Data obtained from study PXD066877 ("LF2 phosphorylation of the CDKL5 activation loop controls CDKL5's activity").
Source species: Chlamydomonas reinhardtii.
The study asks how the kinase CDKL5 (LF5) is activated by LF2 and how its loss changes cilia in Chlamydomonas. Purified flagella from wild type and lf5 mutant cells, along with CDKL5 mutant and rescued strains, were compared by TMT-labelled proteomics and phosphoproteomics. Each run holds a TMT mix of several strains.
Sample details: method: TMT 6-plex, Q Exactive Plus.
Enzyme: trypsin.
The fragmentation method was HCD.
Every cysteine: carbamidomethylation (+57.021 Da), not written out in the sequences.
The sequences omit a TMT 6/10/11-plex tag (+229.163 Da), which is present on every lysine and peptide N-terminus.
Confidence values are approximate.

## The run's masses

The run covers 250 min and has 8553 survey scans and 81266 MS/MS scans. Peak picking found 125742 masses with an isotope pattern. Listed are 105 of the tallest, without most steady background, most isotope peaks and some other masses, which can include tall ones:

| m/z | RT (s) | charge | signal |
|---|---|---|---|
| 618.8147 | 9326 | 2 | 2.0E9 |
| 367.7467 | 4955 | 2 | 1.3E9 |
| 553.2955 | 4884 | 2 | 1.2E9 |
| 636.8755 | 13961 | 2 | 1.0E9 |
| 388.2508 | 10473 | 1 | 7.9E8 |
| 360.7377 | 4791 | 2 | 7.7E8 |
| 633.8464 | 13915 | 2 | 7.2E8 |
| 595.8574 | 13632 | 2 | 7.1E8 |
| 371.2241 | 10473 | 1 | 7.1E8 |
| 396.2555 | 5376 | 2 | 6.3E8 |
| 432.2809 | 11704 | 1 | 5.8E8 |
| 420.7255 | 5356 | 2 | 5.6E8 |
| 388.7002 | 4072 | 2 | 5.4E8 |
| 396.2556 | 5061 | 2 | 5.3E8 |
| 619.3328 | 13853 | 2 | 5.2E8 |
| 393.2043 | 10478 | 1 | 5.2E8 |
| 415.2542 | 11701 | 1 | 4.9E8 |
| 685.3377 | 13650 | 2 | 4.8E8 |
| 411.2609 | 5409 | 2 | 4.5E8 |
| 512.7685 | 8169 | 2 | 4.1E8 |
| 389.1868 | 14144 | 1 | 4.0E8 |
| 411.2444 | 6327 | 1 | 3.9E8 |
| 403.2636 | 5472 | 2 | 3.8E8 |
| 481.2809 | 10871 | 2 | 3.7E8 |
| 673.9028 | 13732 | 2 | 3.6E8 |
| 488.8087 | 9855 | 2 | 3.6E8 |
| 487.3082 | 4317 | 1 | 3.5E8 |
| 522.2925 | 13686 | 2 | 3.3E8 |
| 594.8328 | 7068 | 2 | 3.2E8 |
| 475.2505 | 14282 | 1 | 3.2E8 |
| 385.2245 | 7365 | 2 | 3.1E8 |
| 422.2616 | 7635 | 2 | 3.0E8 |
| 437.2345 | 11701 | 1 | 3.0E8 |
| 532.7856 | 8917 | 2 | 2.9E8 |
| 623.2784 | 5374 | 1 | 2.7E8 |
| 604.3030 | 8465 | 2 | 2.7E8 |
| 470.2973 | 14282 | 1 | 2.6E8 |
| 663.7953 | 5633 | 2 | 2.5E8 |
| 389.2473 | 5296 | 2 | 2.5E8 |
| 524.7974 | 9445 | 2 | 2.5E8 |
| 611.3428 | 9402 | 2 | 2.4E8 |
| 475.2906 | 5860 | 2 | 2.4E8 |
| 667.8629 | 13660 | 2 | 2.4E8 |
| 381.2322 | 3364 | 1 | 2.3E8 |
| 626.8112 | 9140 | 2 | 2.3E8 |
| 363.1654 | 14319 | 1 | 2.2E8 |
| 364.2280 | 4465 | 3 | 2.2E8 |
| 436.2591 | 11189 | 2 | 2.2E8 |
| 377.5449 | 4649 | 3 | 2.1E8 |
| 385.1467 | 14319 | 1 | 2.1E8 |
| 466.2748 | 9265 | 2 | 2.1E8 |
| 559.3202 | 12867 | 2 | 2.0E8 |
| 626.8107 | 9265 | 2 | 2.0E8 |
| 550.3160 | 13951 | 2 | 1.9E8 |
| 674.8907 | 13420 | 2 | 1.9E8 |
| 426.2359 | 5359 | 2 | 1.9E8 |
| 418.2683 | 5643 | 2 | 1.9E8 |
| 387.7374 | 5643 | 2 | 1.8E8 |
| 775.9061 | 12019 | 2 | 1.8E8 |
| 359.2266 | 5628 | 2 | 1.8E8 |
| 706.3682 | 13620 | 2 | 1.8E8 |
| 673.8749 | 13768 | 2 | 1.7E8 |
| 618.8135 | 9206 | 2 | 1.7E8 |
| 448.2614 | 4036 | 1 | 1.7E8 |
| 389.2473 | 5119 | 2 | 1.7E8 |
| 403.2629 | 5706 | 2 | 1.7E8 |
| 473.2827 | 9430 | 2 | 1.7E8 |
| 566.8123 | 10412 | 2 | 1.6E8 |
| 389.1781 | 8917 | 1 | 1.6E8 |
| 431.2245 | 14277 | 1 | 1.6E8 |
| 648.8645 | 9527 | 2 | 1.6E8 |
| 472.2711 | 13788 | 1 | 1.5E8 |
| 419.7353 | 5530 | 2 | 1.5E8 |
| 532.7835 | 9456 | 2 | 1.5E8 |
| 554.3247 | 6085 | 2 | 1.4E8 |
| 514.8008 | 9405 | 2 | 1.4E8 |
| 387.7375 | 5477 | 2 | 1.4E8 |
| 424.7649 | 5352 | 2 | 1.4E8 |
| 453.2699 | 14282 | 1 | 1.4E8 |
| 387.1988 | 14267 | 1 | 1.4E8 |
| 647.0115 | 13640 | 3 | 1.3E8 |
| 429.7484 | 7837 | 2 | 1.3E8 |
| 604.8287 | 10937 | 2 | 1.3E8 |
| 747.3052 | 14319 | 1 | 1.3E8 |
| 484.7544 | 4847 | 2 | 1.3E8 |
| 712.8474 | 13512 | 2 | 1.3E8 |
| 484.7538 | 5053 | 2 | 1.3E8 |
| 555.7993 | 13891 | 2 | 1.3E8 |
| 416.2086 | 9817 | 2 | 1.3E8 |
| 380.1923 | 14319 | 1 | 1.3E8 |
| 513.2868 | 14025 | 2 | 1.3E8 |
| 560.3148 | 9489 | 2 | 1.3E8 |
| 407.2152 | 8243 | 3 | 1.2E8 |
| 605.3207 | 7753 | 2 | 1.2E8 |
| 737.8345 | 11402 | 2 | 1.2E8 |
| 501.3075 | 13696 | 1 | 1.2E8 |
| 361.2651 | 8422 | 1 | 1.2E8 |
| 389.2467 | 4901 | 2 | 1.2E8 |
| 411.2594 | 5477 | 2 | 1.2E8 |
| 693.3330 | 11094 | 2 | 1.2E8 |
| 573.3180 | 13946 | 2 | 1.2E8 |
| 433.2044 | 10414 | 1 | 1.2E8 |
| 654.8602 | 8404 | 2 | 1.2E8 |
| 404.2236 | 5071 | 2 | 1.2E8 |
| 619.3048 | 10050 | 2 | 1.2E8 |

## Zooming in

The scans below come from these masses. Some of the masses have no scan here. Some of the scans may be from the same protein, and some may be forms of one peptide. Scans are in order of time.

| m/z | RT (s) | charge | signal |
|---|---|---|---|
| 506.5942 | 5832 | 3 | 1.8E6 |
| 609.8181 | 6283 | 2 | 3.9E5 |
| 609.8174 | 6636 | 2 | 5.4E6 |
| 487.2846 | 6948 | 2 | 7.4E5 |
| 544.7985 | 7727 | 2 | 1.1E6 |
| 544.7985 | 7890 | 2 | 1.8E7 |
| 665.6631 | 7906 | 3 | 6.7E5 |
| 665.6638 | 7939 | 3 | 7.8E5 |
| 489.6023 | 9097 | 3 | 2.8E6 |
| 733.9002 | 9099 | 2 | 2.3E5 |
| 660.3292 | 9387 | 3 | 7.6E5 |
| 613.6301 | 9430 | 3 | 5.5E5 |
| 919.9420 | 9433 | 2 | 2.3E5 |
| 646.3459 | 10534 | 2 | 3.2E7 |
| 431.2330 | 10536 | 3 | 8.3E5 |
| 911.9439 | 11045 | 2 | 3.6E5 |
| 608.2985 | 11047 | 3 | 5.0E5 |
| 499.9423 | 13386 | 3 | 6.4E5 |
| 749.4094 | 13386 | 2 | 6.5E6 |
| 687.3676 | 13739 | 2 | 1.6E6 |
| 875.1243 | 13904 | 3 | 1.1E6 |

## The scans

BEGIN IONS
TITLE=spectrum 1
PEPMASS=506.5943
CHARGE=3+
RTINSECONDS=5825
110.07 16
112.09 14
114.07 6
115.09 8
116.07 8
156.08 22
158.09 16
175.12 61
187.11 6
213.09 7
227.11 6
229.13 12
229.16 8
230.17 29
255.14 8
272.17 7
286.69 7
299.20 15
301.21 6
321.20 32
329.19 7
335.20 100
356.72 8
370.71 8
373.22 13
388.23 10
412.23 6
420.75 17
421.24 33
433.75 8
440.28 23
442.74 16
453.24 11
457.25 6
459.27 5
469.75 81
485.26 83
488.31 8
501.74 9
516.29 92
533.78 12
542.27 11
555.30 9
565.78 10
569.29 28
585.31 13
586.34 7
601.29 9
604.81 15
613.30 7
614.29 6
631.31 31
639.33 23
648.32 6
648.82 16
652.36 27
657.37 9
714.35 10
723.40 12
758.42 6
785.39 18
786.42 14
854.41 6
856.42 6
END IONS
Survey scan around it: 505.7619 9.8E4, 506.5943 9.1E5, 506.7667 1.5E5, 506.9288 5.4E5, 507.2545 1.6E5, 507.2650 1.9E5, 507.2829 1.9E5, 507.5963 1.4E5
Assigned peaks: 175.12 -> y1 +R; 388.23 -> y4 +AAA; 459.27 -> y5 +A; 516.29 -> y6 +G; 631.31 -> y7 +D; 301.21 -> b1 +A; 229.16 -> b2++ +R; 335.20 -> b4++ +PD; 370.71 -> b5++ +A; 501.74 -> b7++ +M(ox)D; 565.78 -> b9++ +GA; 601.29 -> b10++ +A; 158.09 -> y1-NH3; 229.13 -> y2-NH3; 613.30 -> y7-H2O; 614.29 -> y7-NH3; 714.35 -> y8-CH4SO; 785.39 -> y9-CH4SO; 440.28 -> b2-NH3; 652.36 -> b4-NH3; 723.40 -> b5-NH3; 485.26 -> precursor-CH4SO+++; 112.09 -> imm R-NH3; 230.17 -> cleaved tag
Sequence: ARPDAM(ox)DGAAAAR
Confidence in the match: firm
Protein: SAM domain-containing protein (CHLRE_16g687966v5, A0A2K3CW66)

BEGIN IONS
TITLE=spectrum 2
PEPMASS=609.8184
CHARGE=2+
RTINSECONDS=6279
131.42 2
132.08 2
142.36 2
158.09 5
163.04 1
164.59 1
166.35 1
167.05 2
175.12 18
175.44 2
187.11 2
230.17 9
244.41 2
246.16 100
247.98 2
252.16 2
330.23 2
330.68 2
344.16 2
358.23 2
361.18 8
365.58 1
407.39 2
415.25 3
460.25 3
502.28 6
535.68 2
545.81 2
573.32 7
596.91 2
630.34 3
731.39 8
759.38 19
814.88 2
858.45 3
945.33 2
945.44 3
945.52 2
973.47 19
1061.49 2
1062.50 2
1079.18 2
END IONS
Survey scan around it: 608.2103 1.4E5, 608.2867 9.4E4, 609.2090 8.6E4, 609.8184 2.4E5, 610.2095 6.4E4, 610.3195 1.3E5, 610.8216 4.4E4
Assigned peaks: 175.12 -> y1 +R; 246.16 -> y2 +A; 361.18 -> y3 +D; 460.25 -> y4 +V; 358.23 -> b2 +GA; 415.25 -> b3 +G; 502.28 -> b4 +S; 573.32 -> b5 +A; 630.34 -> b6 +G; 759.38 -> b7 +E; 858.45 -> b8 +V; 973.47 -> b9 +D; 158.09 -> y1-NH3; 344.16 -> y3-NH3; 330.23 -> a2; 731.39 -> a7; 230.17 -> cleaved tag
Sequence: GAGSAGEVDAR
Confidence in the match: firm
Protein: SAM domain-containing protein (CHLRE_16g687966v5, A0A2K3CW66)

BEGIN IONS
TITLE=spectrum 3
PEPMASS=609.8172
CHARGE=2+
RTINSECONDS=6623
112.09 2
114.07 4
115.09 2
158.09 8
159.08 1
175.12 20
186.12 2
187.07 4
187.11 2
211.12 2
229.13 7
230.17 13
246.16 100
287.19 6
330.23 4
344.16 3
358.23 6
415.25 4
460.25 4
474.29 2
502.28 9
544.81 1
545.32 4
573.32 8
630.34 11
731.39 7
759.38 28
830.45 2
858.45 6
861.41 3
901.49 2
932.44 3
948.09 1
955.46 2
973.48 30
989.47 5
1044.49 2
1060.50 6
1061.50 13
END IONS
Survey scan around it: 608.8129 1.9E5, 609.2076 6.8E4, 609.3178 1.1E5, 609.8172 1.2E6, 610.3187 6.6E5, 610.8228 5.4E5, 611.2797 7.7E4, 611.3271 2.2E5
Same precursor as scan 2, but 6 min later. Recurring here: scan 2's b5, b6, b7, b8, b9, y1, y2 and y4.
Assigned peaks: 175.12 -> y1 +R; 246.16 -> y2 +A; 460.25 -> y4 +VD; 861.41 -> y9; 932.44 -> y10 +A; 287.19 -> b1 +G; 358.23 -> b2 +A; 415.25 -> b3 +G; 502.28 -> b4 +S; 573.32 -> b5 +A; 630.34 -> b6 +G; 759.38 -> b7 +E; 858.45 -> b8 +V; 973.48 -> b9 +D; 158.09 -> y1-NH3; 229.13 -> y2-NH3; 344.16 -> y3-NH3; 955.46 -> b9-H2O; 330.23 -> a2; 474.29 -> a4; 545.32 -> a5; 731.39 -> a7; 830.45 -> a8; 159.08 -> int SA; 187.07 -> int GE; 112.09 -> imm R-NH3; 230.17 -> cleaved tag
Sequence: GAGSAGEVDAR
Confidence in the match: firm
Protein: SAM domain-containing protein (CHLRE_16g687966v5, A0A2K3CW66)

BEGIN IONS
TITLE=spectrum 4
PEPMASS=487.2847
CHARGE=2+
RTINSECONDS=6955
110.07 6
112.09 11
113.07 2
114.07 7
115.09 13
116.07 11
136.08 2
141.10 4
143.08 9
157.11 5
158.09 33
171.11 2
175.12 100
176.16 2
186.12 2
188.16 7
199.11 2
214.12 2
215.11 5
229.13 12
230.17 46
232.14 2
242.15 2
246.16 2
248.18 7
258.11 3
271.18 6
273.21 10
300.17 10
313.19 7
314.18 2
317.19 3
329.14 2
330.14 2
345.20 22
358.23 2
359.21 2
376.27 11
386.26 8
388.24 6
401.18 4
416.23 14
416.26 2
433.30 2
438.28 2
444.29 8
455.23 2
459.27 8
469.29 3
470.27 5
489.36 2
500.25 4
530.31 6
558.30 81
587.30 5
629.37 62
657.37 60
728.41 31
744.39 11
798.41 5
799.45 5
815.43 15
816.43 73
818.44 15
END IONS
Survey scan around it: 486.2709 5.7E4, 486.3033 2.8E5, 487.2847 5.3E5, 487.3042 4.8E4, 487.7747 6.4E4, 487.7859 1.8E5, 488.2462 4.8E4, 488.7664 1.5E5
Assigned peaks: 175.12 -> y1 +R; 246.16 -> y2 +A; 317.19 -> y3 +A; 416.26 -> y4 +V; 629.37 -> y7 +AAA; 345.20 -> b1 +D; 416.23 -> b2 +A; 558.30 -> b4 +AA; 657.37 -> b5 +V; 728.41 -> b6 +A; 799.45 -> b7 +A; 157.11 -> y1-H2O; 158.09 -> y1-NH3; 229.13 -> y2-NH3; 300.17 -> y3-NH3; 470.27 -> y5-NH3; 388.24 -> a2; 459.27 -> a3; 530.31 -> a4; 115.09 -> int AA-CO; 143.08 -> int AA; 171.11 -> int AV; 214.12 -> int AAA; 242.15 -> int AAV; 313.19 -> int AAAV; 112.09 -> imm R-NH3; 230.17 -> cleaved tag
Sequence: DAAAVAAR
Confidence in the match: good
Protein: a variant or close relative of SAM domain-containing protein (CHLRE_16g687966v5, A0A2K3CW66)

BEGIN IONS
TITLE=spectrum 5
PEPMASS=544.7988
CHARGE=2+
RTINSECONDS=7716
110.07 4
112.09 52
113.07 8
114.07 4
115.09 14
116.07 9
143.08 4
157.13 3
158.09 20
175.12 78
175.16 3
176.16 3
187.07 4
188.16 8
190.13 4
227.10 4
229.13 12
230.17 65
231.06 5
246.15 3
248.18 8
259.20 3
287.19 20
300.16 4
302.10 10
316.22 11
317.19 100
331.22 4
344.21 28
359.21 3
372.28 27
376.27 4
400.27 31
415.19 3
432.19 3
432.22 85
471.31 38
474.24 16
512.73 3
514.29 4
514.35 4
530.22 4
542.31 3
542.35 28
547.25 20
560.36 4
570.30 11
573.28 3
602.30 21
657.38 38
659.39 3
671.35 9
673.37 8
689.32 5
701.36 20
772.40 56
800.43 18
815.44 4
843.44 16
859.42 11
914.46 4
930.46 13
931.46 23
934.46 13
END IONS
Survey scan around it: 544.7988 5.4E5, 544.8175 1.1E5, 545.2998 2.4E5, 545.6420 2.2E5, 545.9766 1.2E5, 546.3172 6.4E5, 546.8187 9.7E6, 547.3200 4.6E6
Assigned peaks: 175.12 -> y1 +R; 246.15 -> y2 +A; 317.19 -> y3 +A; 432.22 -> y4 +D; 547.25 -> y5 +D; 689.32 -> y7 +AA; 287.19 -> b1 +G; 400.27 -> b2 +I; 471.31 -> b3 +A; 542.35 -> b4 +A; 657.38 -> b5 +D; 772.40 -> b6 +D; 843.44 -> b7 +A; 158.09 -> y1-NH3; 229.13 -> y2-NH3; 300.16 -> y3-NH3; 415.19 -> y4-NH3; 530.22 -> y5-NH3; 259.20 -> a1; 372.28 -> a2; 514.35 -> a4; 815.44 -> a7; 115.09 -> int AA-CO; 143.08 -> int AA; 187.07 -> int AD; 231.06 -> int DD; 302.10 -> int ADD; 112.09 -> imm R-NH3; 230.17 -> cleaved tag
Sequence: GIAADDAAR
Confidence in the match: firm
Protein: SAM domain-containing protein (CHLRE_16g687966v5, A0A2K3CW66)

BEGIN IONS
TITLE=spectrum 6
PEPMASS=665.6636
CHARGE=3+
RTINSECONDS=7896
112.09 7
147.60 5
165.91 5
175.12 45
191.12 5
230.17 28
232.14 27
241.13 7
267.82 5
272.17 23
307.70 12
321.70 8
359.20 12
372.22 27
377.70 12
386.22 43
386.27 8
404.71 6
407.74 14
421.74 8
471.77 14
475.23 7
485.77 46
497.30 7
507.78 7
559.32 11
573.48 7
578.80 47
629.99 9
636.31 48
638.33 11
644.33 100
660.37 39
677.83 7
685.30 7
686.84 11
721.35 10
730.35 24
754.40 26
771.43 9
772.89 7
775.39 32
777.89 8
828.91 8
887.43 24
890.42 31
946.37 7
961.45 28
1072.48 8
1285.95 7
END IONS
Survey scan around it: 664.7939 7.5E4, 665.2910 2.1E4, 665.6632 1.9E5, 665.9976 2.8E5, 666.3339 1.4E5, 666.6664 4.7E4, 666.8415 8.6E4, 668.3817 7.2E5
Assigned peaks: 175.12 -> y1 +R; 386.27 -> b1 +R; 321.70 -> b3++ +QQ; 771.43 -> b4 +E; 386.22 -> b4++; 421.74 -> b5++ +A; 485.77 -> b6++ +Q; 578.80 -> b8++ +AD; 636.31 -> b9++ +D; 686.84 -> b10++ +T; 730.35 -> b11++ +S; 359.20 -> y3-CH4SO; 559.32 -> y5-CH4SO; 660.37 -> y6-CH4SO; 775.39 -> y7-CH4SO; 890.42 -> y8-CH4SO; 961.45 -> y9-CH4SO; 497.30 -> b2-NH3; 754.40 -> b4-NH3; 377.70 -> b4-NH3++; 677.83 -> b10-H2O++; 721.35 -> b11-H2O++; 777.89 -> b12-H2O++; 644.33 -> precursor-CH4SO+++; 112.09 -> imm R-NH3; 230.17 -> cleaved tag
Sequence: RQQEAQADDTSLTM(ox)R
Confidence in the match: firm
Protein: SAM domain-containing protein (CHLRE_16g687966v5, A0A2K3CW66)

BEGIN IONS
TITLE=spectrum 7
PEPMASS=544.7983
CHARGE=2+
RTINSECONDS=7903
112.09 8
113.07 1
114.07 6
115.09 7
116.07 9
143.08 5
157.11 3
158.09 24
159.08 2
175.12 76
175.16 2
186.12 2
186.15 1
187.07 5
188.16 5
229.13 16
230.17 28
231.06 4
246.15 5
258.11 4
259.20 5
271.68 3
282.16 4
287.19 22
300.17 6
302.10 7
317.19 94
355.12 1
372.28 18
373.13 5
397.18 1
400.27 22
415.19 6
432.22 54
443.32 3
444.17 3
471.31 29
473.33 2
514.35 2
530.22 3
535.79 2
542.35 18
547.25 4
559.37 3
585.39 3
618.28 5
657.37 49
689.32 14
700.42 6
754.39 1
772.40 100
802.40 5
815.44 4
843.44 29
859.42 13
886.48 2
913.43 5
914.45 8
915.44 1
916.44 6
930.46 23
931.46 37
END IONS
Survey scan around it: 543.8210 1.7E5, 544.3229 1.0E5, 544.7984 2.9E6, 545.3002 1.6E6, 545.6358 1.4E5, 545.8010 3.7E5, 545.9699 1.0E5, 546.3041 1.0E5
Same precursor as scan 5, but 3 min later. The peaks in common include that scan's b6, b7, y1, y2, y3, y4, y5 and y7.
Assigned peaks: 175.12 -> y1 +R; 246.15 -> y2 +A; 317.19 -> y3 +A; 432.22 -> y4 +D; 547.25 -> y5 +D; 618.28 -> y6 +A; 689.32 -> y7 +A; 802.40 -> y8 +I; 287.19 -> b1 +G; 400.27 -> b2 +I; 471.31 -> b3 +A; 542.35 -> b4 +A; 657.37 -> b5 +D; 772.40 -> b6 +D; 843.44 -> b7 +A; 157.11 -> y1-H2O; 158.09 -> y1-NH3; 229.13 -> y2-NH3; 300.17 -> y3-NH3; 415.19 -> y4-NH3; 530.22 -> y5-NH3; 754.39 -> b6-H2O; 259.20 -> a1; 372.28 -> a2; 443.32 -> a3; 514.35 -> a4; 815.44 -> a7; 535.79 -> precursor-H2O++; 115.09 -> int AA-CO; 143.08 -> int AA; 159.08 -> int AD-CO; 187.07 -> int AD; 231.06 -> int DD; 258.11 -> int AAD; 302.10 -> int ADD; 373.13 -> int AADD; 112.09 -> imm R-NH3; 230.17 -> cleaved tag
Sequence: GIAADDAAR
Confidence in the match: firm
Protein: SAM domain-containing protein (CHLRE_16g687966v5, A0A2K3CW66)

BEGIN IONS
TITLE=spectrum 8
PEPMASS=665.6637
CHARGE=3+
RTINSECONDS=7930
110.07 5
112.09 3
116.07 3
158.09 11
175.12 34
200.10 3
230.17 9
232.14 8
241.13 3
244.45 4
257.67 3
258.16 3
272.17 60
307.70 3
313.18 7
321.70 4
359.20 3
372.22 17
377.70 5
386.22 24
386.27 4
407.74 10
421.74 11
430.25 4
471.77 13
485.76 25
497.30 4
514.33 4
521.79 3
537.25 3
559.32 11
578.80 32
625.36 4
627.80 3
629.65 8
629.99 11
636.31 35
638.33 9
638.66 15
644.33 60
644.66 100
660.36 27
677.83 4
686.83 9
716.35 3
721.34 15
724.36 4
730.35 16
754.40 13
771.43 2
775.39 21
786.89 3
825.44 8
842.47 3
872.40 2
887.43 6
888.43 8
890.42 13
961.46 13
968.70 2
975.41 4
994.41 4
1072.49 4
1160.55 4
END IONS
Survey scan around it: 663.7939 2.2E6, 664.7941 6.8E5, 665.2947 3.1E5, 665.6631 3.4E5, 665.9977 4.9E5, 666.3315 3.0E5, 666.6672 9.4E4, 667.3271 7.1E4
Same precursor as scan 6. Recurring here: scan 6's b4++, b5++, b6++, b8++, b9++, b10++, b11++ and y1.
Assigned peaks: 175.12 -> y1 +R; 724.36 -> y6; 386.27 -> b1 +R; 514.33 -> b2 +Q; 257.67 -> b2++; 321.70 -> b3++ +Q; 771.43 -> b4 +E; 386.22 -> b4++; 842.47 -> b5 +A; 421.74 -> b5++; 485.76 -> b6++ +Q; 578.80 -> b8++ +AD; 636.31 -> b9++ +D; 686.83 -> b10++ +T; 730.35 -> b11++ +S; 786.89 -> b12++ +L; 158.09 -> y1-NH3; 258.16 -> y2-CH4SO; 359.20 -> y3-CH4SO; 559.32 -> y5-CH4SO; 660.36 -> y6-CH4SO; 775.39 -> y7-CH4SO; 890.42 -> y8-CH4SO; 961.46 -> y9-CH4SO; 1160.55 -> y11-CH4SO; 497.30 -> b2-NH3; 625.36 -> b3-NH3; 313.18 -> b3-NH3++; 754.40 -> b4-NH3; 377.70 -> b4-NH3++; 825.44 -> b5-NH3; 627.80 -> b9-NH3++; 677.83 -> b10-H2O++; 721.34 -> b11-H2O++; 644.33 -> precursor-CH4SO+++; 112.09 -> imm R-NH3; 230.17 -> cleaved tag; 644.66 -> precursor-CH4SO+++ M+1
Sequence: RQQEAQADDTSLTM(ox)R
Confidence in the match: firm
Protein: SAM domain-containing protein (CHLRE_16g687966v5, A0A2K3CW66)

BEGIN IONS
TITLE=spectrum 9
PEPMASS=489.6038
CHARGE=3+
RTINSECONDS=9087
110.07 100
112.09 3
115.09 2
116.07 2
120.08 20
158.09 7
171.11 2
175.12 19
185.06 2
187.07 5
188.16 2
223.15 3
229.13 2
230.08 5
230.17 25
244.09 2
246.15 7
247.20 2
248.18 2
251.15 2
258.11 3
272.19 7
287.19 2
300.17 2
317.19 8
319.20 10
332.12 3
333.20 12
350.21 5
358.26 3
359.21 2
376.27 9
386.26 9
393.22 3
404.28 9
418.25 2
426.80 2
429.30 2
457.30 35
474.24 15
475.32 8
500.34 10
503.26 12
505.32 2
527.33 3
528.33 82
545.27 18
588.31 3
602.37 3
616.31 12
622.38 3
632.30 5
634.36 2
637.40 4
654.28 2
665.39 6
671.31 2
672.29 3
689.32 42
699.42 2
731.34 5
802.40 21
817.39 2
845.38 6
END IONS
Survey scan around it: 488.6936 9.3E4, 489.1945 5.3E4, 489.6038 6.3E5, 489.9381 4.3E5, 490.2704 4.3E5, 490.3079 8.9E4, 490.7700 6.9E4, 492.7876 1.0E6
Assigned peaks: 175.12 -> y1 +R; 246.15 -> y2 +A; 317.19 -> y3 +A; 503.26 -> y5 +GE; 632.30 -> y6 +E; 689.32 -> y7 +G; 802.40 -> y8 +L; 287.19 -> b1 +G; 386.26 -> b2 +V; 457.30 -> b3 +A; 528.33 -> b4 +A; 665.39 -> b5 +H; 333.20 -> b5++; 418.25 -> b7++ +LG; 158.09 -> y1-NH3; 229.13 -> y2-NH3; 300.17 -> y3-NH3; 671.31 -> y7-H2O; 672.29 -> y7-NH3; 358.26 -> a2; 429.30 -> a3; 500.34 -> a4; 637.40 -> a5; 171.11 -> int VA; 187.07 -> int GE; 223.15 -> int HL-CO; 244.09 -> int GEG; 251.15 -> int HL; 258.11 -> int GEA; 393.22 -> int AAHL; 110.07 -> imm H; 112.09 -> imm R-NH3; 230.17 -> cleaved tag
Sequence: GVAAHLGEGEAAR
Confidence in the match: firm
Protein: SAM domain-containing protein (CHLRE_16g687966v5, A0A2K3CW66)

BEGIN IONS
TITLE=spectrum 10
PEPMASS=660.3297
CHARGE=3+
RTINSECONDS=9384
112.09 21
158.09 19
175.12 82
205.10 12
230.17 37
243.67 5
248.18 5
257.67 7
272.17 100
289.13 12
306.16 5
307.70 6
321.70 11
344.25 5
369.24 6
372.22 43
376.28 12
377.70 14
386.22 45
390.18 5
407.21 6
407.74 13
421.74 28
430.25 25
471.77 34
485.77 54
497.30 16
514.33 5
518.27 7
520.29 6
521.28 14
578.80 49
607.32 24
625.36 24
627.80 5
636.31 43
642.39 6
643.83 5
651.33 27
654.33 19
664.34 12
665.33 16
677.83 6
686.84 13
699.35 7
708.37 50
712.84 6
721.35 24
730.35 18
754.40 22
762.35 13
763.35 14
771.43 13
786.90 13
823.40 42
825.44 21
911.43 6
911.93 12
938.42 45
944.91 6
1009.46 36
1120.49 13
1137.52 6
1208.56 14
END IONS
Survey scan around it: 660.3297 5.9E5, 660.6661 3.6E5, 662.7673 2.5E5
Relative to scan 6, the neutral mass is about 16.00 Da lighter. Recurring here: that scan's b4++, b5++, b6++, b8++, b9++, b10++, b11++ and y1.
Assigned peaks: 175.12 -> y1 +R; 306.16 -> y2 +M; 407.21 -> y3 +T; 520.29 -> y4 +L; 607.32 -> y5 +S; 708.37 -> y6 +T; 823.40 -> y7 +D; 938.42 -> y8 +D; 1009.46 -> y9 +A; 1137.52 -> y10 +Q; 1208.56 -> y11 +A; 514.33 -> b2 +RQ; 257.67 -> b2++; 642.39 -> b3 +Q; 321.70 -> b3++; 771.43 -> b4 +E; 386.22 -> b4++; 421.74 -> b5++ +A; 485.77 -> b6++ +Q; 521.28 -> b7++ +A; 578.80 -> b8++ +D; 636.31 -> b9++ +D; 686.84 -> b10++ +T; 730.35 -> b11++ +S; 786.90 -> b12++ +L; 158.09 -> y1-NH3; 289.13 -> y2-NH3; 390.18 -> y3-NH3; 1120.49 -> y10-NH3; 497.30 -> b2-NH3; 625.36 -> b3-NH3; 754.40 -> b4-NH3; 377.70 -> b4-NH3++; 825.44 -> b5-NH3; 627.80 -> b9-NH3++; 677.83 -> b10-H2O++; 721.35 -> b11-H2O++; 654.33 -> precursor-H2O+++; 112.09 -> imm R-NH3; 230.17 -> cleaved tag
Sequence: RQQEAQADDTSLTMR
Confidence in the match: firm
Protein: SAM domain-containing protein (CHLRE_16g687966v5, A0A2K3CW66)

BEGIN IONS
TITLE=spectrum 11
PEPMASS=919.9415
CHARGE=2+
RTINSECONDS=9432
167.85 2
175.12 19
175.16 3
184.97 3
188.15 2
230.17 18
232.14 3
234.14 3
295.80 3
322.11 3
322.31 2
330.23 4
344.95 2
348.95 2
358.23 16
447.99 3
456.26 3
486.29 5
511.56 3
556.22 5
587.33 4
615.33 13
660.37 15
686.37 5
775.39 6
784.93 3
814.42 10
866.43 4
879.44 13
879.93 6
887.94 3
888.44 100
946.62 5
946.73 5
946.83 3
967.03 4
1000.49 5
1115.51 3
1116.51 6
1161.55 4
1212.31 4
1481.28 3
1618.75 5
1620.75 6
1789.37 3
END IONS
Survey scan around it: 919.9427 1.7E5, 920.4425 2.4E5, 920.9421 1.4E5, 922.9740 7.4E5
Relative to scan 8, this peptide measures about 156.10 Da lighter. Shared peaks include that scan's y1. Moved by the same mass: that scan's b2 to 358.23 (b1 here), b4 to 615.33 (b3 here), b5 to 686.37 (b4 here).
Assigned peaks: 175.12 -> y1 +R; 358.23 -> b1 +Q; 486.29 -> b2 +Q; 615.33 -> b3 +E; 686.37 -> b4 +A; 814.42 -> b5 +Q; 1000.49 -> b7 +AD; 1115.51 -> b8 +D; 660.37 -> y6-CH4SO; 775.39 -> y7-CH4SO; 330.23 -> a1; 587.33 -> a3; 887.94 -> precursor-CH4SO++; 230.17 -> cleaved tag
Sequence: QQEAQADDTSLTM(ox)R
Confidence in the match: firm
Protein: SAM domain-containing protein (CHLRE_16g687966v5, A0A2K3CW66)

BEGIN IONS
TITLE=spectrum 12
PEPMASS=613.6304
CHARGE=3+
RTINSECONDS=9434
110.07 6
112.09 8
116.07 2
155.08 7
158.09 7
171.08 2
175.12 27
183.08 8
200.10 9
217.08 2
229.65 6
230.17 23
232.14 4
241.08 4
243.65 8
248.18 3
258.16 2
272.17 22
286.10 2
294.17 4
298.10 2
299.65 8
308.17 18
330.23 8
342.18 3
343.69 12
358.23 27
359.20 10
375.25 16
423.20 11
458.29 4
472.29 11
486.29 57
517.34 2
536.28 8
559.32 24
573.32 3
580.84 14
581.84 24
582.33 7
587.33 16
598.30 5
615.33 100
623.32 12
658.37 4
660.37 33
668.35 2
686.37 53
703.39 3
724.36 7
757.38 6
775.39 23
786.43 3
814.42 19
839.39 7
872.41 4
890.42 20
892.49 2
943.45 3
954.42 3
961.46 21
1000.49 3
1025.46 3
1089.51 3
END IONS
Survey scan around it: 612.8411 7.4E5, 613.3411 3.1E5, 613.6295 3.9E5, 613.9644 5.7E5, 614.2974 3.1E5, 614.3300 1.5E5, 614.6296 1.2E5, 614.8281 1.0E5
Same neutral mass as scan 11, in a different charge state and at about the same time. Recurring here: that scan's b1, b2, b3, b4, b5, b7 and y1.
Assigned peaks: 175.12 -> y1 +R; 423.20 -> y3 +TM(ox); 536.28 -> y4 +L; 623.32 -> y5 +S; 724.36 -> y6 +T; 839.39 -> y7 +D; 954.42 -> y8 +D; 1025.46 -> y9 +A; 358.23 -> b1 +Q; 486.29 -> b2 +Q; 615.33 -> b3 +E; 686.37 -> b4 +A; 814.42 -> b5 +Q; 1000.49 -> b7 +AD; 158.09 -> y1-NH3; 258.16 -> y2-CH4SO; 359.20 -> y3-CH4SO; 472.29 -> y4-CH4SO; 559.32 -> y5-CH4SO; 660.37 -> y6-CH4SO; 775.39 -> y7-CH4SO; 890.42 -> y8-CH4SO; 961.46 -> y9-CH4SO; 598.30 -> b3-NH3; 668.35 -> b4-H2O; 330.23 -> a1; 458.29 -> a2; 587.33 -> a3; 658.37 -> a4; 786.43 -> a5; 200.10 -> int AQ; 217.08 -> int DT; 112.09 -> imm R-NH3; 230.17 -> cleaved tag
Sequence: QQEAQADDTSLTM(ox)R
Confidence in the match: firm
Protein: SAM domain-containing protein (CHLRE_16g687966v5, A0A2K3CW66)

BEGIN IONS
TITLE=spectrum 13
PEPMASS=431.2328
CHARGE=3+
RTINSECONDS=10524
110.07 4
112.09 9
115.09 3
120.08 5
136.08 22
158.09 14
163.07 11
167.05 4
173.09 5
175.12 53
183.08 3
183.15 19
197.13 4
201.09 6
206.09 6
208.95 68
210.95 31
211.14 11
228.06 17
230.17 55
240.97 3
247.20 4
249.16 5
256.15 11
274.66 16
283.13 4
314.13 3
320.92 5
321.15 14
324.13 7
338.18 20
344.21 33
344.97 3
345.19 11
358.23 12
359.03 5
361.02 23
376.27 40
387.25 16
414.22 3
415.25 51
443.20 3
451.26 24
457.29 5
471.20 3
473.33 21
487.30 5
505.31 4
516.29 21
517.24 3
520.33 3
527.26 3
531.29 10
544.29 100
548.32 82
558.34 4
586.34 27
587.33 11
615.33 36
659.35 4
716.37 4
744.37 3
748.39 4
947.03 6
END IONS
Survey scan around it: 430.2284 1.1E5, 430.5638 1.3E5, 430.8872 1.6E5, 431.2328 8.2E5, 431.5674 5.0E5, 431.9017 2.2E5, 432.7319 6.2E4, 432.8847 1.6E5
Assigned peaks: 175.12 -> y1 +R; 338.18 -> y2 +Y; 451.26 -> y3 +L; 548.32 -> y4 +P; 274.66 -> y4++; 748.39 -> y6 +AE; 344.21 -> b1 +N; 415.25 -> b2 +A; 544.29 -> b3 +E; 615.33 -> b4 +A; 744.37 -> b5 +E; 158.09 -> y1-NH3; 321.15 -> y2-NH3; 531.29 -> y4-NH3; 659.35 -> y5-H2O; 527.26 -> b3-NH3; 387.25 -> a2; 516.29 -> a3; 587.33 -> a4; 716.37 -> a5; 173.09 -> int AE-CO; 183.08 -> int AE-H2O; 183.15 -> int PL-CO; 201.09 -> int AE; 211.14 -> int PL; 112.09 -> imm R-NH3; 136.08 -> imm Y; 230.17 -> cleaved tag
Sequence: NAEAEPLYR
Confidence in the match: firm
Protein: SAM domain-containing protein (CHLRE_16g687966v5, A0A2K3CW66)

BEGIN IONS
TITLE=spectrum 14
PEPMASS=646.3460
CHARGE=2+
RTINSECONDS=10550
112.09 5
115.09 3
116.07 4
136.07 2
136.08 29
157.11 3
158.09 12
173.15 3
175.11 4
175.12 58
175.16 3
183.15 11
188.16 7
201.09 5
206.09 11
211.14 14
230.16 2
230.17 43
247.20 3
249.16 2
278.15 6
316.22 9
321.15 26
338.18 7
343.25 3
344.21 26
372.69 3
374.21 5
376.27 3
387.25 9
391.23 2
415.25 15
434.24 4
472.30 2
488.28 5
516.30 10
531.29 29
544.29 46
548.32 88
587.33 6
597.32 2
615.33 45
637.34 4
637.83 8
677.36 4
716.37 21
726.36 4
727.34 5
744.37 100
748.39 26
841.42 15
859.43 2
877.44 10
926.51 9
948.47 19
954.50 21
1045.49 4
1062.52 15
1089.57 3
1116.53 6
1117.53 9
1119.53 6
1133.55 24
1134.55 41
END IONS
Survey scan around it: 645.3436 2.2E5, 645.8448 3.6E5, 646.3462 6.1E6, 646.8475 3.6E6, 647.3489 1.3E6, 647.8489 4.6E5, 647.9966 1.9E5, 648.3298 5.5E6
Same neutral mass as scan 13, in a different charge state and at about the same time. The peaks in common include that scan's b2, b3, b4, b5, y1, y2, y4 and y6.
Assigned peaks: 175.12 -> y1 +R; 338.18 -> y2 +Y; 548.32 -> y4 +PL; 677.36 -> y5 +E; 748.39 -> y6 +A; 877.44 -> y7 +E; 948.47 -> y8 +A; 344.21 -> b1 +N; 415.25 -> b2 +A; 544.29 -> b3 +E; 615.33 -> b4 +A; 744.37 -> b5 +E; 841.42 -> b6 +P; 954.50 -> b7 +L; 157.11 -> y1-H2O; 158.09 -> y1-NH3; 321.15 -> y2-NH3; 434.24 -> y3-NH3; 531.29 -> y4-NH3; 859.43 -> y7-H2O; 597.32 -> b4-H2O; 726.36 -> b5-H2O; 727.34 -> b5-NH3; 316.22 -> a1; 387.25 -> a2; 516.30 -> a3; 587.33 -> a4; 716.37 -> a5; 926.51 -> a7; 637.34 -> precursor-H2O++; 637.83 -> precursor-NH3++; 183.15 -> int PL-CO; 201.09 -> int AE; 211.14 -> int PL; 374.21 -> int PLY; 112.09 -> imm R-NH3; 136.08 -> imm Y; 230.17 -> cleaved tag
Sequence: NAEAEPLYR
Confidence in the match: firm
Protein: SAM domain-containing protein (CHLRE_16g687966v5, A0A2K3CW66)

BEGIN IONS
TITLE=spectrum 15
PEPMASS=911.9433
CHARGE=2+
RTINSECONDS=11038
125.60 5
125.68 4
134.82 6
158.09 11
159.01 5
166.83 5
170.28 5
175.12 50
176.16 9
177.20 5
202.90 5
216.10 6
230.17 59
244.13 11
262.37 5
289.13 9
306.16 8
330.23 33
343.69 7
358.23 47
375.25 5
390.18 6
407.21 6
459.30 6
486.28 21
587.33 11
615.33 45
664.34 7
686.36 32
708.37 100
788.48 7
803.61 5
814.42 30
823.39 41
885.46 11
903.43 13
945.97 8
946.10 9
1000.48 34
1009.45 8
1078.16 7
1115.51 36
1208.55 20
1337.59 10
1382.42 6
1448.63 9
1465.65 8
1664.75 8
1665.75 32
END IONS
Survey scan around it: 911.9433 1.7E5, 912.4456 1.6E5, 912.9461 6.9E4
Against scan 11, this peptide measures about 16.00 Da lighter. Shared peaks include that scan's b1, b2, b3, b4, b5, b7, b8 and y1.
Assigned peaks: 175.12 -> y1 +R; 306.16 -> y2 +M; 407.21 -> y3 +T; 708.37 -> y6 +TSL; 823.39 -> y7 +D; 1009.45 -> y9 +AD; 1208.55 -> y11 +AQ; 1337.59 -> y12 +E; 1465.65 -> y13 +Q; 358.23 -> b1 +Q; 486.28 -> b2 +Q; 615.33 -> b3 +E; 686.36 -> b4 +A; 814.42 -> b5 +Q; 885.46 -> b6 +A; 1000.48 -> b7 +D; 1115.51 -> b8 +D; 158.09 -> y1-NH3; 289.13 -> y2-NH3; 390.18 -> y3-NH3; 1448.63 -> y13-NH3; 330.23 -> a1; 587.33 -> a3; 903.43 -> precursor-NH3++; 230.17 -> cleaved tag
Sequence: QQEAQADDTSLTMR
Confidence in the match: firm
Protein: SAM domain-containing protein (CHLRE_16g687966v5, A0A2K3CW66)

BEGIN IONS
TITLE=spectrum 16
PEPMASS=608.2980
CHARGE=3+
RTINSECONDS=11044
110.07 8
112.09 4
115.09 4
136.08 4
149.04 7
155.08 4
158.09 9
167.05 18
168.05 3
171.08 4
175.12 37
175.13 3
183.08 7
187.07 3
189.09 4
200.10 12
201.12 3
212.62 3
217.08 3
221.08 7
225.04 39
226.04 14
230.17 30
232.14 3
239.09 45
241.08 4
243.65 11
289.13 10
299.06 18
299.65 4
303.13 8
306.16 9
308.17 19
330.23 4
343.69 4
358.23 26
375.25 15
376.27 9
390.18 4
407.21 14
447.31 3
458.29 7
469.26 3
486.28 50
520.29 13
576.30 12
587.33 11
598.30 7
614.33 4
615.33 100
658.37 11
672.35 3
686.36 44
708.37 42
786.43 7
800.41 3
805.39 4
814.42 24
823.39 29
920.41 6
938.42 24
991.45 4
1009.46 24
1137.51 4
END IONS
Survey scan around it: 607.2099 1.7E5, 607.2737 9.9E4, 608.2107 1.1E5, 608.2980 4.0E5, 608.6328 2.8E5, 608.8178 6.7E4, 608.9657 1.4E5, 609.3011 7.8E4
Same neutral mass as scan 15, in a different charge state and at about the same time. The peaks in common include that scan's b4, b5, y1, y2, y3, y6, y7 and y9.
Assigned peaks: 175.12 -> y1 +R; 306.16 -> y2 +M; 407.21 -> y3 +T; 520.29 -> y4 +L; 708.37 -> y6 +TS; 823.39 -> y7 +D; 938.42 -> y8 +D; 1009.46 -> y9 +A; 1137.51 -> y10 +Q; 358.23 -> b1 +Q; 486.28 -> b2 +Q; 615.33 -> b3 +E; 686.36 -> b4 +A; 814.42 -> b5 +Q; 158.09 -> y1-NH3; 289.13 -> y2-NH3; 390.18 -> y3-NH3; 805.39 -> y7-H2O; 920.41 -> y8-H2O; 991.45 -> y9-H2O; 469.26 -> b2-NH3; 598.30 -> b3-NH3; 330.23 -> a1; 458.29 -> a2; 587.33 -> a3; 658.37 -> a4; 786.43 -> a5; 171.08 -> int TS-H2O; 187.07 -> int AD; 189.09 -> int TS; 200.10 -> int AQ; 201.12 -> int SL; 217.08 -> int DT; 112.09 -> imm R-NH3; 230.17 -> cleaved tag
Sequence: QQEAQADDTSLTMR
Confidence in the match: firm
Protein: SAM domain-containing protein (CHLRE_16g687966v5, A0A2K3CW66)

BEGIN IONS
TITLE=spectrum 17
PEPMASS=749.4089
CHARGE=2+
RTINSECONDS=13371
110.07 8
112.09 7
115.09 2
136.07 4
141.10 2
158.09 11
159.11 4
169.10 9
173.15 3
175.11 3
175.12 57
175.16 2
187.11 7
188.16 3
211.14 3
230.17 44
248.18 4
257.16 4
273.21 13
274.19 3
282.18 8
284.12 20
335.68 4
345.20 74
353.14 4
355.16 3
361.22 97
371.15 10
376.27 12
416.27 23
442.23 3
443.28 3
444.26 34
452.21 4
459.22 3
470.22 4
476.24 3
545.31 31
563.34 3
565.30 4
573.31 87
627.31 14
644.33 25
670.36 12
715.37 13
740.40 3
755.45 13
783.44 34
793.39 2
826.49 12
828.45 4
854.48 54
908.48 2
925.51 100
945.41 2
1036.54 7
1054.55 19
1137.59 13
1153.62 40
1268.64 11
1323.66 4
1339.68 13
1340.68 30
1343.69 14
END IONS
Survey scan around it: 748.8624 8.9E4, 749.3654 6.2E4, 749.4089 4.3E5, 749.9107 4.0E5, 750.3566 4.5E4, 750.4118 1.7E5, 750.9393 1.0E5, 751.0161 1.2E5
Assigned peaks: 175.12 -> y1 +R; 274.19 -> y2 +V; 361.22 -> y3 +S; 476.24 -> y4 +D; 644.33 -> y6 +PA; 715.37 -> y7 +A; 828.45 -> y8 +L; 925.51 -> y9 +P; 1054.55 -> y10 +E; 1153.62 -> y11 +V; 345.20 -> b1 +D; 444.26 -> b2 +V; 573.31 -> b3 +E; 670.36 -> b4 +P; 783.44 -> b5 +L; 854.48 -> b6 +A; 1137.59 -> b9 +PAD; 158.09 -> y1-NH3; 257.16 -> y2-NH3; 459.22 -> y4-NH3; 627.31 -> y6-NH3; 908.48 -> y9-NH3; 1036.54 -> y10-H2O; 416.27 -> a2; 545.31 -> a3; 755.45 -> a5; 826.49 -> a6; 740.40 -> precursor-H2O++; 141.10 -> int AP-CO; 159.11 -> int SV-CO; 169.10 -> int AP; 187.11 -> int SV; 211.14 -> int PL; 282.18 -> int PLA; 284.12 -> int PAD; 355.16 -> int APAD; 371.15 -> int PADS; 470.22 -> int PADSV; 565.30 -> int PLAPAD; 112.09 -> imm R-NH3; 230.17 -> cleaved tag
Sequence: DVEPLAPADSVR
Confidence in the match: firm
Protein: SAM domain-containing protein (CHLRE_16g687966v5, A0A2K3CW66)

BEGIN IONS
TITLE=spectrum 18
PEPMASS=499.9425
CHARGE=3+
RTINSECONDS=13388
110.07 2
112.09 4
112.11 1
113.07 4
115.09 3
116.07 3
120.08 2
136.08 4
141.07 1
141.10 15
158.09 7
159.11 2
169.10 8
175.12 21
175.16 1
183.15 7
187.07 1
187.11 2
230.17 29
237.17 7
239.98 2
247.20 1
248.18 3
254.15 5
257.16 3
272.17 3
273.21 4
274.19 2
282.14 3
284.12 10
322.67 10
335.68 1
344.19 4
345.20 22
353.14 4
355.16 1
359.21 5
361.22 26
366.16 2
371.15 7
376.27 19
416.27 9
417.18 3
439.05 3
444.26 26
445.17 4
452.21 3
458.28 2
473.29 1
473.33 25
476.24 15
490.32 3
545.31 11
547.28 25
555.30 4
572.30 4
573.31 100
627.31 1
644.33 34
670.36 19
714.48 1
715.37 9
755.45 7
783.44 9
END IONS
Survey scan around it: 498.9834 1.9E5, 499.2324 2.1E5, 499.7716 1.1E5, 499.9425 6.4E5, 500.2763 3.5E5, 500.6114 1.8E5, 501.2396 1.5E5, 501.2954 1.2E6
Same neutral mass as scan 17, at another charge and at about the same time. The peaks in common include scan 17's b4, b5, y1, y2, y3, y4, y6 and y7.
Assigned peaks: 175.12 -> y1 +R; 274.19 -> y2 +V; 361.22 -> y3 +S; 476.24 -> y4 +D; 547.28 -> y5 +A; 644.33 -> y6 +P; 322.67 -> y6++; 715.37 -> y7 +A; 345.20 -> b1 +D; 444.26 -> b2 +V; 573.31 -> b3 +E; 670.36 -> b4 +P; 783.44 -> b5 +L; 158.09 -> y1-NH3; 257.16 -> y2-NH3; 344.19 -> y3-NH3; 627.31 -> y6-NH3; 555.30 -> b3-H2O; 416.27 -> a2; 545.31 -> a3; 755.45 -> a5; 141.10 -> int AP-CO; 159.11 -> int SV-CO; 169.10 -> int AP; 187.07 -> int AD; 187.11 -> int SV; 284.12 -> int PAD; 355.16 -> int APAD; 371.15 -> int PADS; 112.09 -> imm R-NH3; 230.17 -> cleaved tag
Sequence: DVEPLAPADSVR
Confidence in the match: firm
Protein: SAM domain-containing protein (CHLRE_16g687966v5, A0A2K3CW66)

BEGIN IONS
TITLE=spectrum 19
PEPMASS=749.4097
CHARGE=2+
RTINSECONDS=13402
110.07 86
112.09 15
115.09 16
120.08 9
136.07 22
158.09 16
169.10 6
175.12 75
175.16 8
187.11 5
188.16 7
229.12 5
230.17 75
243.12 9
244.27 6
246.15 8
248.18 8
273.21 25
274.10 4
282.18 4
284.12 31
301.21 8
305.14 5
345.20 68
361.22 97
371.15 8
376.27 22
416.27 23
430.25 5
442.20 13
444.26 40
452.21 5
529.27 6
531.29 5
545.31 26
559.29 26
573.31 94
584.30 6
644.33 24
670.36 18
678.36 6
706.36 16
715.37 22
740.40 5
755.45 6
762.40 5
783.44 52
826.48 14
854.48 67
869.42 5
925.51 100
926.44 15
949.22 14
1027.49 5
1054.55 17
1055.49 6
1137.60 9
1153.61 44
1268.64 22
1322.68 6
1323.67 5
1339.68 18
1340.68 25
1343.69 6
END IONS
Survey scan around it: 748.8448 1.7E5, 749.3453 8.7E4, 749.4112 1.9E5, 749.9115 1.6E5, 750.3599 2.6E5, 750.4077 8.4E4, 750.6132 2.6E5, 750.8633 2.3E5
Same neutral mass as scan 18, at another charge and at about the same time. Recurring here: that scan's b2, b3, b4, b5, y1, y3, y6 and y7.
Assigned peaks: 175.12 -> y1 +R; 361.22 -> y3 +SV; 644.33 -> y6 +PAD; 715.37 -> y7 +A; 925.51 -> y9 +PL; 1054.55 -> y10 +E; 1153.61 -> y11 +V; 345.20 -> b1 +D; 444.26 -> b2 +V; 573.31 -> b3 +E; 670.36 -> b4 +P; 783.44 -> b5 +L; 854.48 -> b6 +A; 1137.60 -> b9 +PAD; 158.09 -> y1-NH3; 529.27 -> y5-H2O; 416.27 -> a2; 545.31 -> a3; 755.45 -> a5; 826.48 -> a6; 740.40 -> precursor-H2O++; 169.10 -> int AP; 187.11 -> int SV; 229.12 -> int VE; 274.10 -> int ADS; 282.18 -> int PLA; 284.12 -> int PAD; 371.15 -> int PADS; 112.09 -> imm R-NH3; 230.17 -> cleaved tag
Sequence: DVEPLAPADSVR
Confidence in the match: firm
Protein: SAM domain-containing protein (CHLRE_16g687966v5, A0A2K3CW66)

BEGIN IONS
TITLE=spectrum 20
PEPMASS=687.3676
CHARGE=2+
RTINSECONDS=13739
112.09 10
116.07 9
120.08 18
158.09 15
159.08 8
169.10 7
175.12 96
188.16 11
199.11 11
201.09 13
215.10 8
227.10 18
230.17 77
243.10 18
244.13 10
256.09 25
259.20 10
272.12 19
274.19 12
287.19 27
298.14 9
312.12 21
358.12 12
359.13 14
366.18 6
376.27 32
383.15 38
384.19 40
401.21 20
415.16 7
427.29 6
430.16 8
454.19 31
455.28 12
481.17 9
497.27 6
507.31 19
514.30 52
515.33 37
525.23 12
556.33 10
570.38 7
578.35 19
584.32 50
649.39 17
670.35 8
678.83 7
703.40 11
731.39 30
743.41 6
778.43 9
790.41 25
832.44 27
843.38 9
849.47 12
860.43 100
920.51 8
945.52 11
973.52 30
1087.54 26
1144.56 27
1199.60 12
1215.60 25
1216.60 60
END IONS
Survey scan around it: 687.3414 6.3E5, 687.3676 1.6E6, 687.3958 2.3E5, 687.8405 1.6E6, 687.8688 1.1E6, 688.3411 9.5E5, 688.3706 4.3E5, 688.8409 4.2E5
Assigned peaks: 175.12 -> y1 +R; 401.21 -> y3 +PE; 514.30 -> y4 +L; 790.41 -> y6 +FE; 1087.54 -> y9 +PAE; 287.19 -> b1 +G; 455.28 -> b3 +PA; 584.32 -> b4 +E; 731.39 -> b5 +F; 860.43 -> b6 +E; 973.52 -> b7 +L; 1199.60 -> b9 +PE; 158.09 -> y1-NH3; 384.19 -> y3-NH3; 497.27 -> y4-NH3; 259.20 -> a1; 427.29 -> a3; 556.33 -> a4; 703.40 -> a5; 832.44 -> a6; 945.52 -> a7; 169.10 -> int PA; 199.11 -> int PE-CO; 201.09 -> int AE; 227.10 -> int PE; 298.14 -> int PAE; 112.09 -> imm R-NH3; 120.08 -> imm F; 230.17 -> cleaved tag
Sequence: GPAEFELPER
Confidence in the match: firm
Protein: SAM domain-containing protein (CHLRE_16g687966v5, A0A2K3CW66)

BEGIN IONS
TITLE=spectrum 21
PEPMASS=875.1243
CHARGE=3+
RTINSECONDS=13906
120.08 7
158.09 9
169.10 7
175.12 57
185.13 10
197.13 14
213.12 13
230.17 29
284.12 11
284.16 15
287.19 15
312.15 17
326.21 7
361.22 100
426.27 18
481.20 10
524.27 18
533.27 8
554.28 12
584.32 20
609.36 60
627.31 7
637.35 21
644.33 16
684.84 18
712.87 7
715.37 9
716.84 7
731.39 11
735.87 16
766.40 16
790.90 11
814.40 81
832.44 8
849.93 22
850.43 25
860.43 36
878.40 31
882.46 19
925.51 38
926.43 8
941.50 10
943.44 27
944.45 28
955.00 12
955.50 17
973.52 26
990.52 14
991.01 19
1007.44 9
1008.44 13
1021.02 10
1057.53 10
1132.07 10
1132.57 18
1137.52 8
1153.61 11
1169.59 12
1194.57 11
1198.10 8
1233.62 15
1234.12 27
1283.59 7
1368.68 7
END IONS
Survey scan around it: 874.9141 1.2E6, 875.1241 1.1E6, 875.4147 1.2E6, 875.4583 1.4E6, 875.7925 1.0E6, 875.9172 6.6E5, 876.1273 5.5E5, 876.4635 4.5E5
Compared with scan 18, the neutral mass is about 1125.55 Da heavier. Recurring here: that scan's y1, y3, y6 and y7.
Assigned peaks: 175.12 -> y1 +R; 361.22 -> y3 +SV; 644.33 -> y6 +PAD; 715.37 -> y7 +A; 925.51 -> y9 +PL; 1153.61 -> y11 +VE; 712.87 -> y13++ +RD; 882.46 -> y16++ +LPE; 287.19 -> b1 +G; 584.32 -> b4 +PAE; 731.39 -> b5 +F; 860.43 -> b6 +E; 973.52 -> b7 +L; 735.87 -> b11++; 849.93 -> b13++ +VE; 955.00 -> b15++ +PL; 990.52 -> b16++ +A; 1132.07 -> b19++ +PAD; 158.09 -> y1-NH3; 627.31 -> y6-NH3; 955.50 -> b7-H2O; 832.44 -> a6; 169.10 -> int PA; 185.13 -> int LA; 284.12 -> int PAD; 120.08 -> imm F; 230.17 -> cleaved tag; 850.43 -> b13++ M+1; 991.01 -> b16++ M+1; 1132.57 -> b19++ M+1
Sequence: GPAEFELPERDVEPLAPADSVR
Confidence in the match: firm
Protein: SAM domain-containing protein (CHLRE_16g687966v5, A0A2K3CW66)

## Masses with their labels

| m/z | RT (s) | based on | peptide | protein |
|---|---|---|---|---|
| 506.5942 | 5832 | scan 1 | ARPDAM(ox)DGAAAAR | SAM domain-containing protein (A0A2K3CW66) |
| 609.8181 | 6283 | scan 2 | GAGSAGEVDAR | SAM domain-containing protein (A0A2K3CW66) |
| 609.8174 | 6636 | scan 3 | GAGSAGEVDAR | SAM domain-containing protein (A0A2K3CW66) |
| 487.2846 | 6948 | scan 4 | DAAAVAAR | a variant or close relative of SAM domain-containing protein (A0A2K3CW66) |
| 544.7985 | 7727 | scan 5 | GIAADDAAR | SAM domain-containing protein (A0A2K3CW66) |
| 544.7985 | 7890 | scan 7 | GIAADDAAR | SAM domain-containing protein (A0A2K3CW66) |
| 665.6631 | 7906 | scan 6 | RQQEAQADDTSLTM(ox)R | SAM domain-containing protein (A0A2K3CW66) |
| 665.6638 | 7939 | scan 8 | RQQEAQADDTSLTM(ox)R | SAM domain-containing protein (A0A2K3CW66) |
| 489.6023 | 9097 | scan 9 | GVAAHLGEGEAAR | SAM domain-containing protein (A0A2K3CW66) |
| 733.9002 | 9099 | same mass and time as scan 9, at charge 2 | GVAAHLGEGEAAR | SAM domain-containing protein (A0A2K3CW66) |
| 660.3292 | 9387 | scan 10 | RQQEAQADDTSLTMR | SAM domain-containing protein (A0A2K3CW66) |
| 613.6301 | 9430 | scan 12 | QQEAQADDTSLTM(ox)R | SAM domain-containing protein (A0A2K3CW66) |
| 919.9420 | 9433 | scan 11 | QQEAQADDTSLTM(ox)R | SAM domain-containing protein (A0A2K3CW66) |
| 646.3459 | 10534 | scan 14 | NAEAEPLYR | SAM domain-containing protein (A0A2K3CW66) |
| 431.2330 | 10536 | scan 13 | NAEAEPLYR | SAM domain-containing protein (A0A2K3CW66) |
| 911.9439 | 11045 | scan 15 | QQEAQADDTSLTMR | SAM domain-containing protein (A0A2K3CW66) |
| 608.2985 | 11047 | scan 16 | QQEAQADDTSLTMR | SAM domain-containing protein (A0A2K3CW66) |
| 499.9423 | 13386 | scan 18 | DVEPLAPADSVR | SAM domain-containing protein (A0A2K3CW66) |
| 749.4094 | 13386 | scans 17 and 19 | DVEPLAPADSVR | SAM domain-containing protein (A0A2K3CW66) |
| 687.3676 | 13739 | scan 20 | GPAEFELPER | SAM domain-containing protein (A0A2K3CW66) |
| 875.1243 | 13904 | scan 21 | GPAEFELPERDVEPLAPADSVR | SAM domain-containing protein (A0A2K3CW66) |

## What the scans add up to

- Scans 1, 2, 3, 4, 5, 6, 7, 8, 9, 10, 11, 12, 13, 14, 15, 16, 17, 18, 19, 20 and 21: 11 peptides of SAM domain-containing protein (CHLRE_16g687966v5, A0A2K3CW66) or of its close relatives.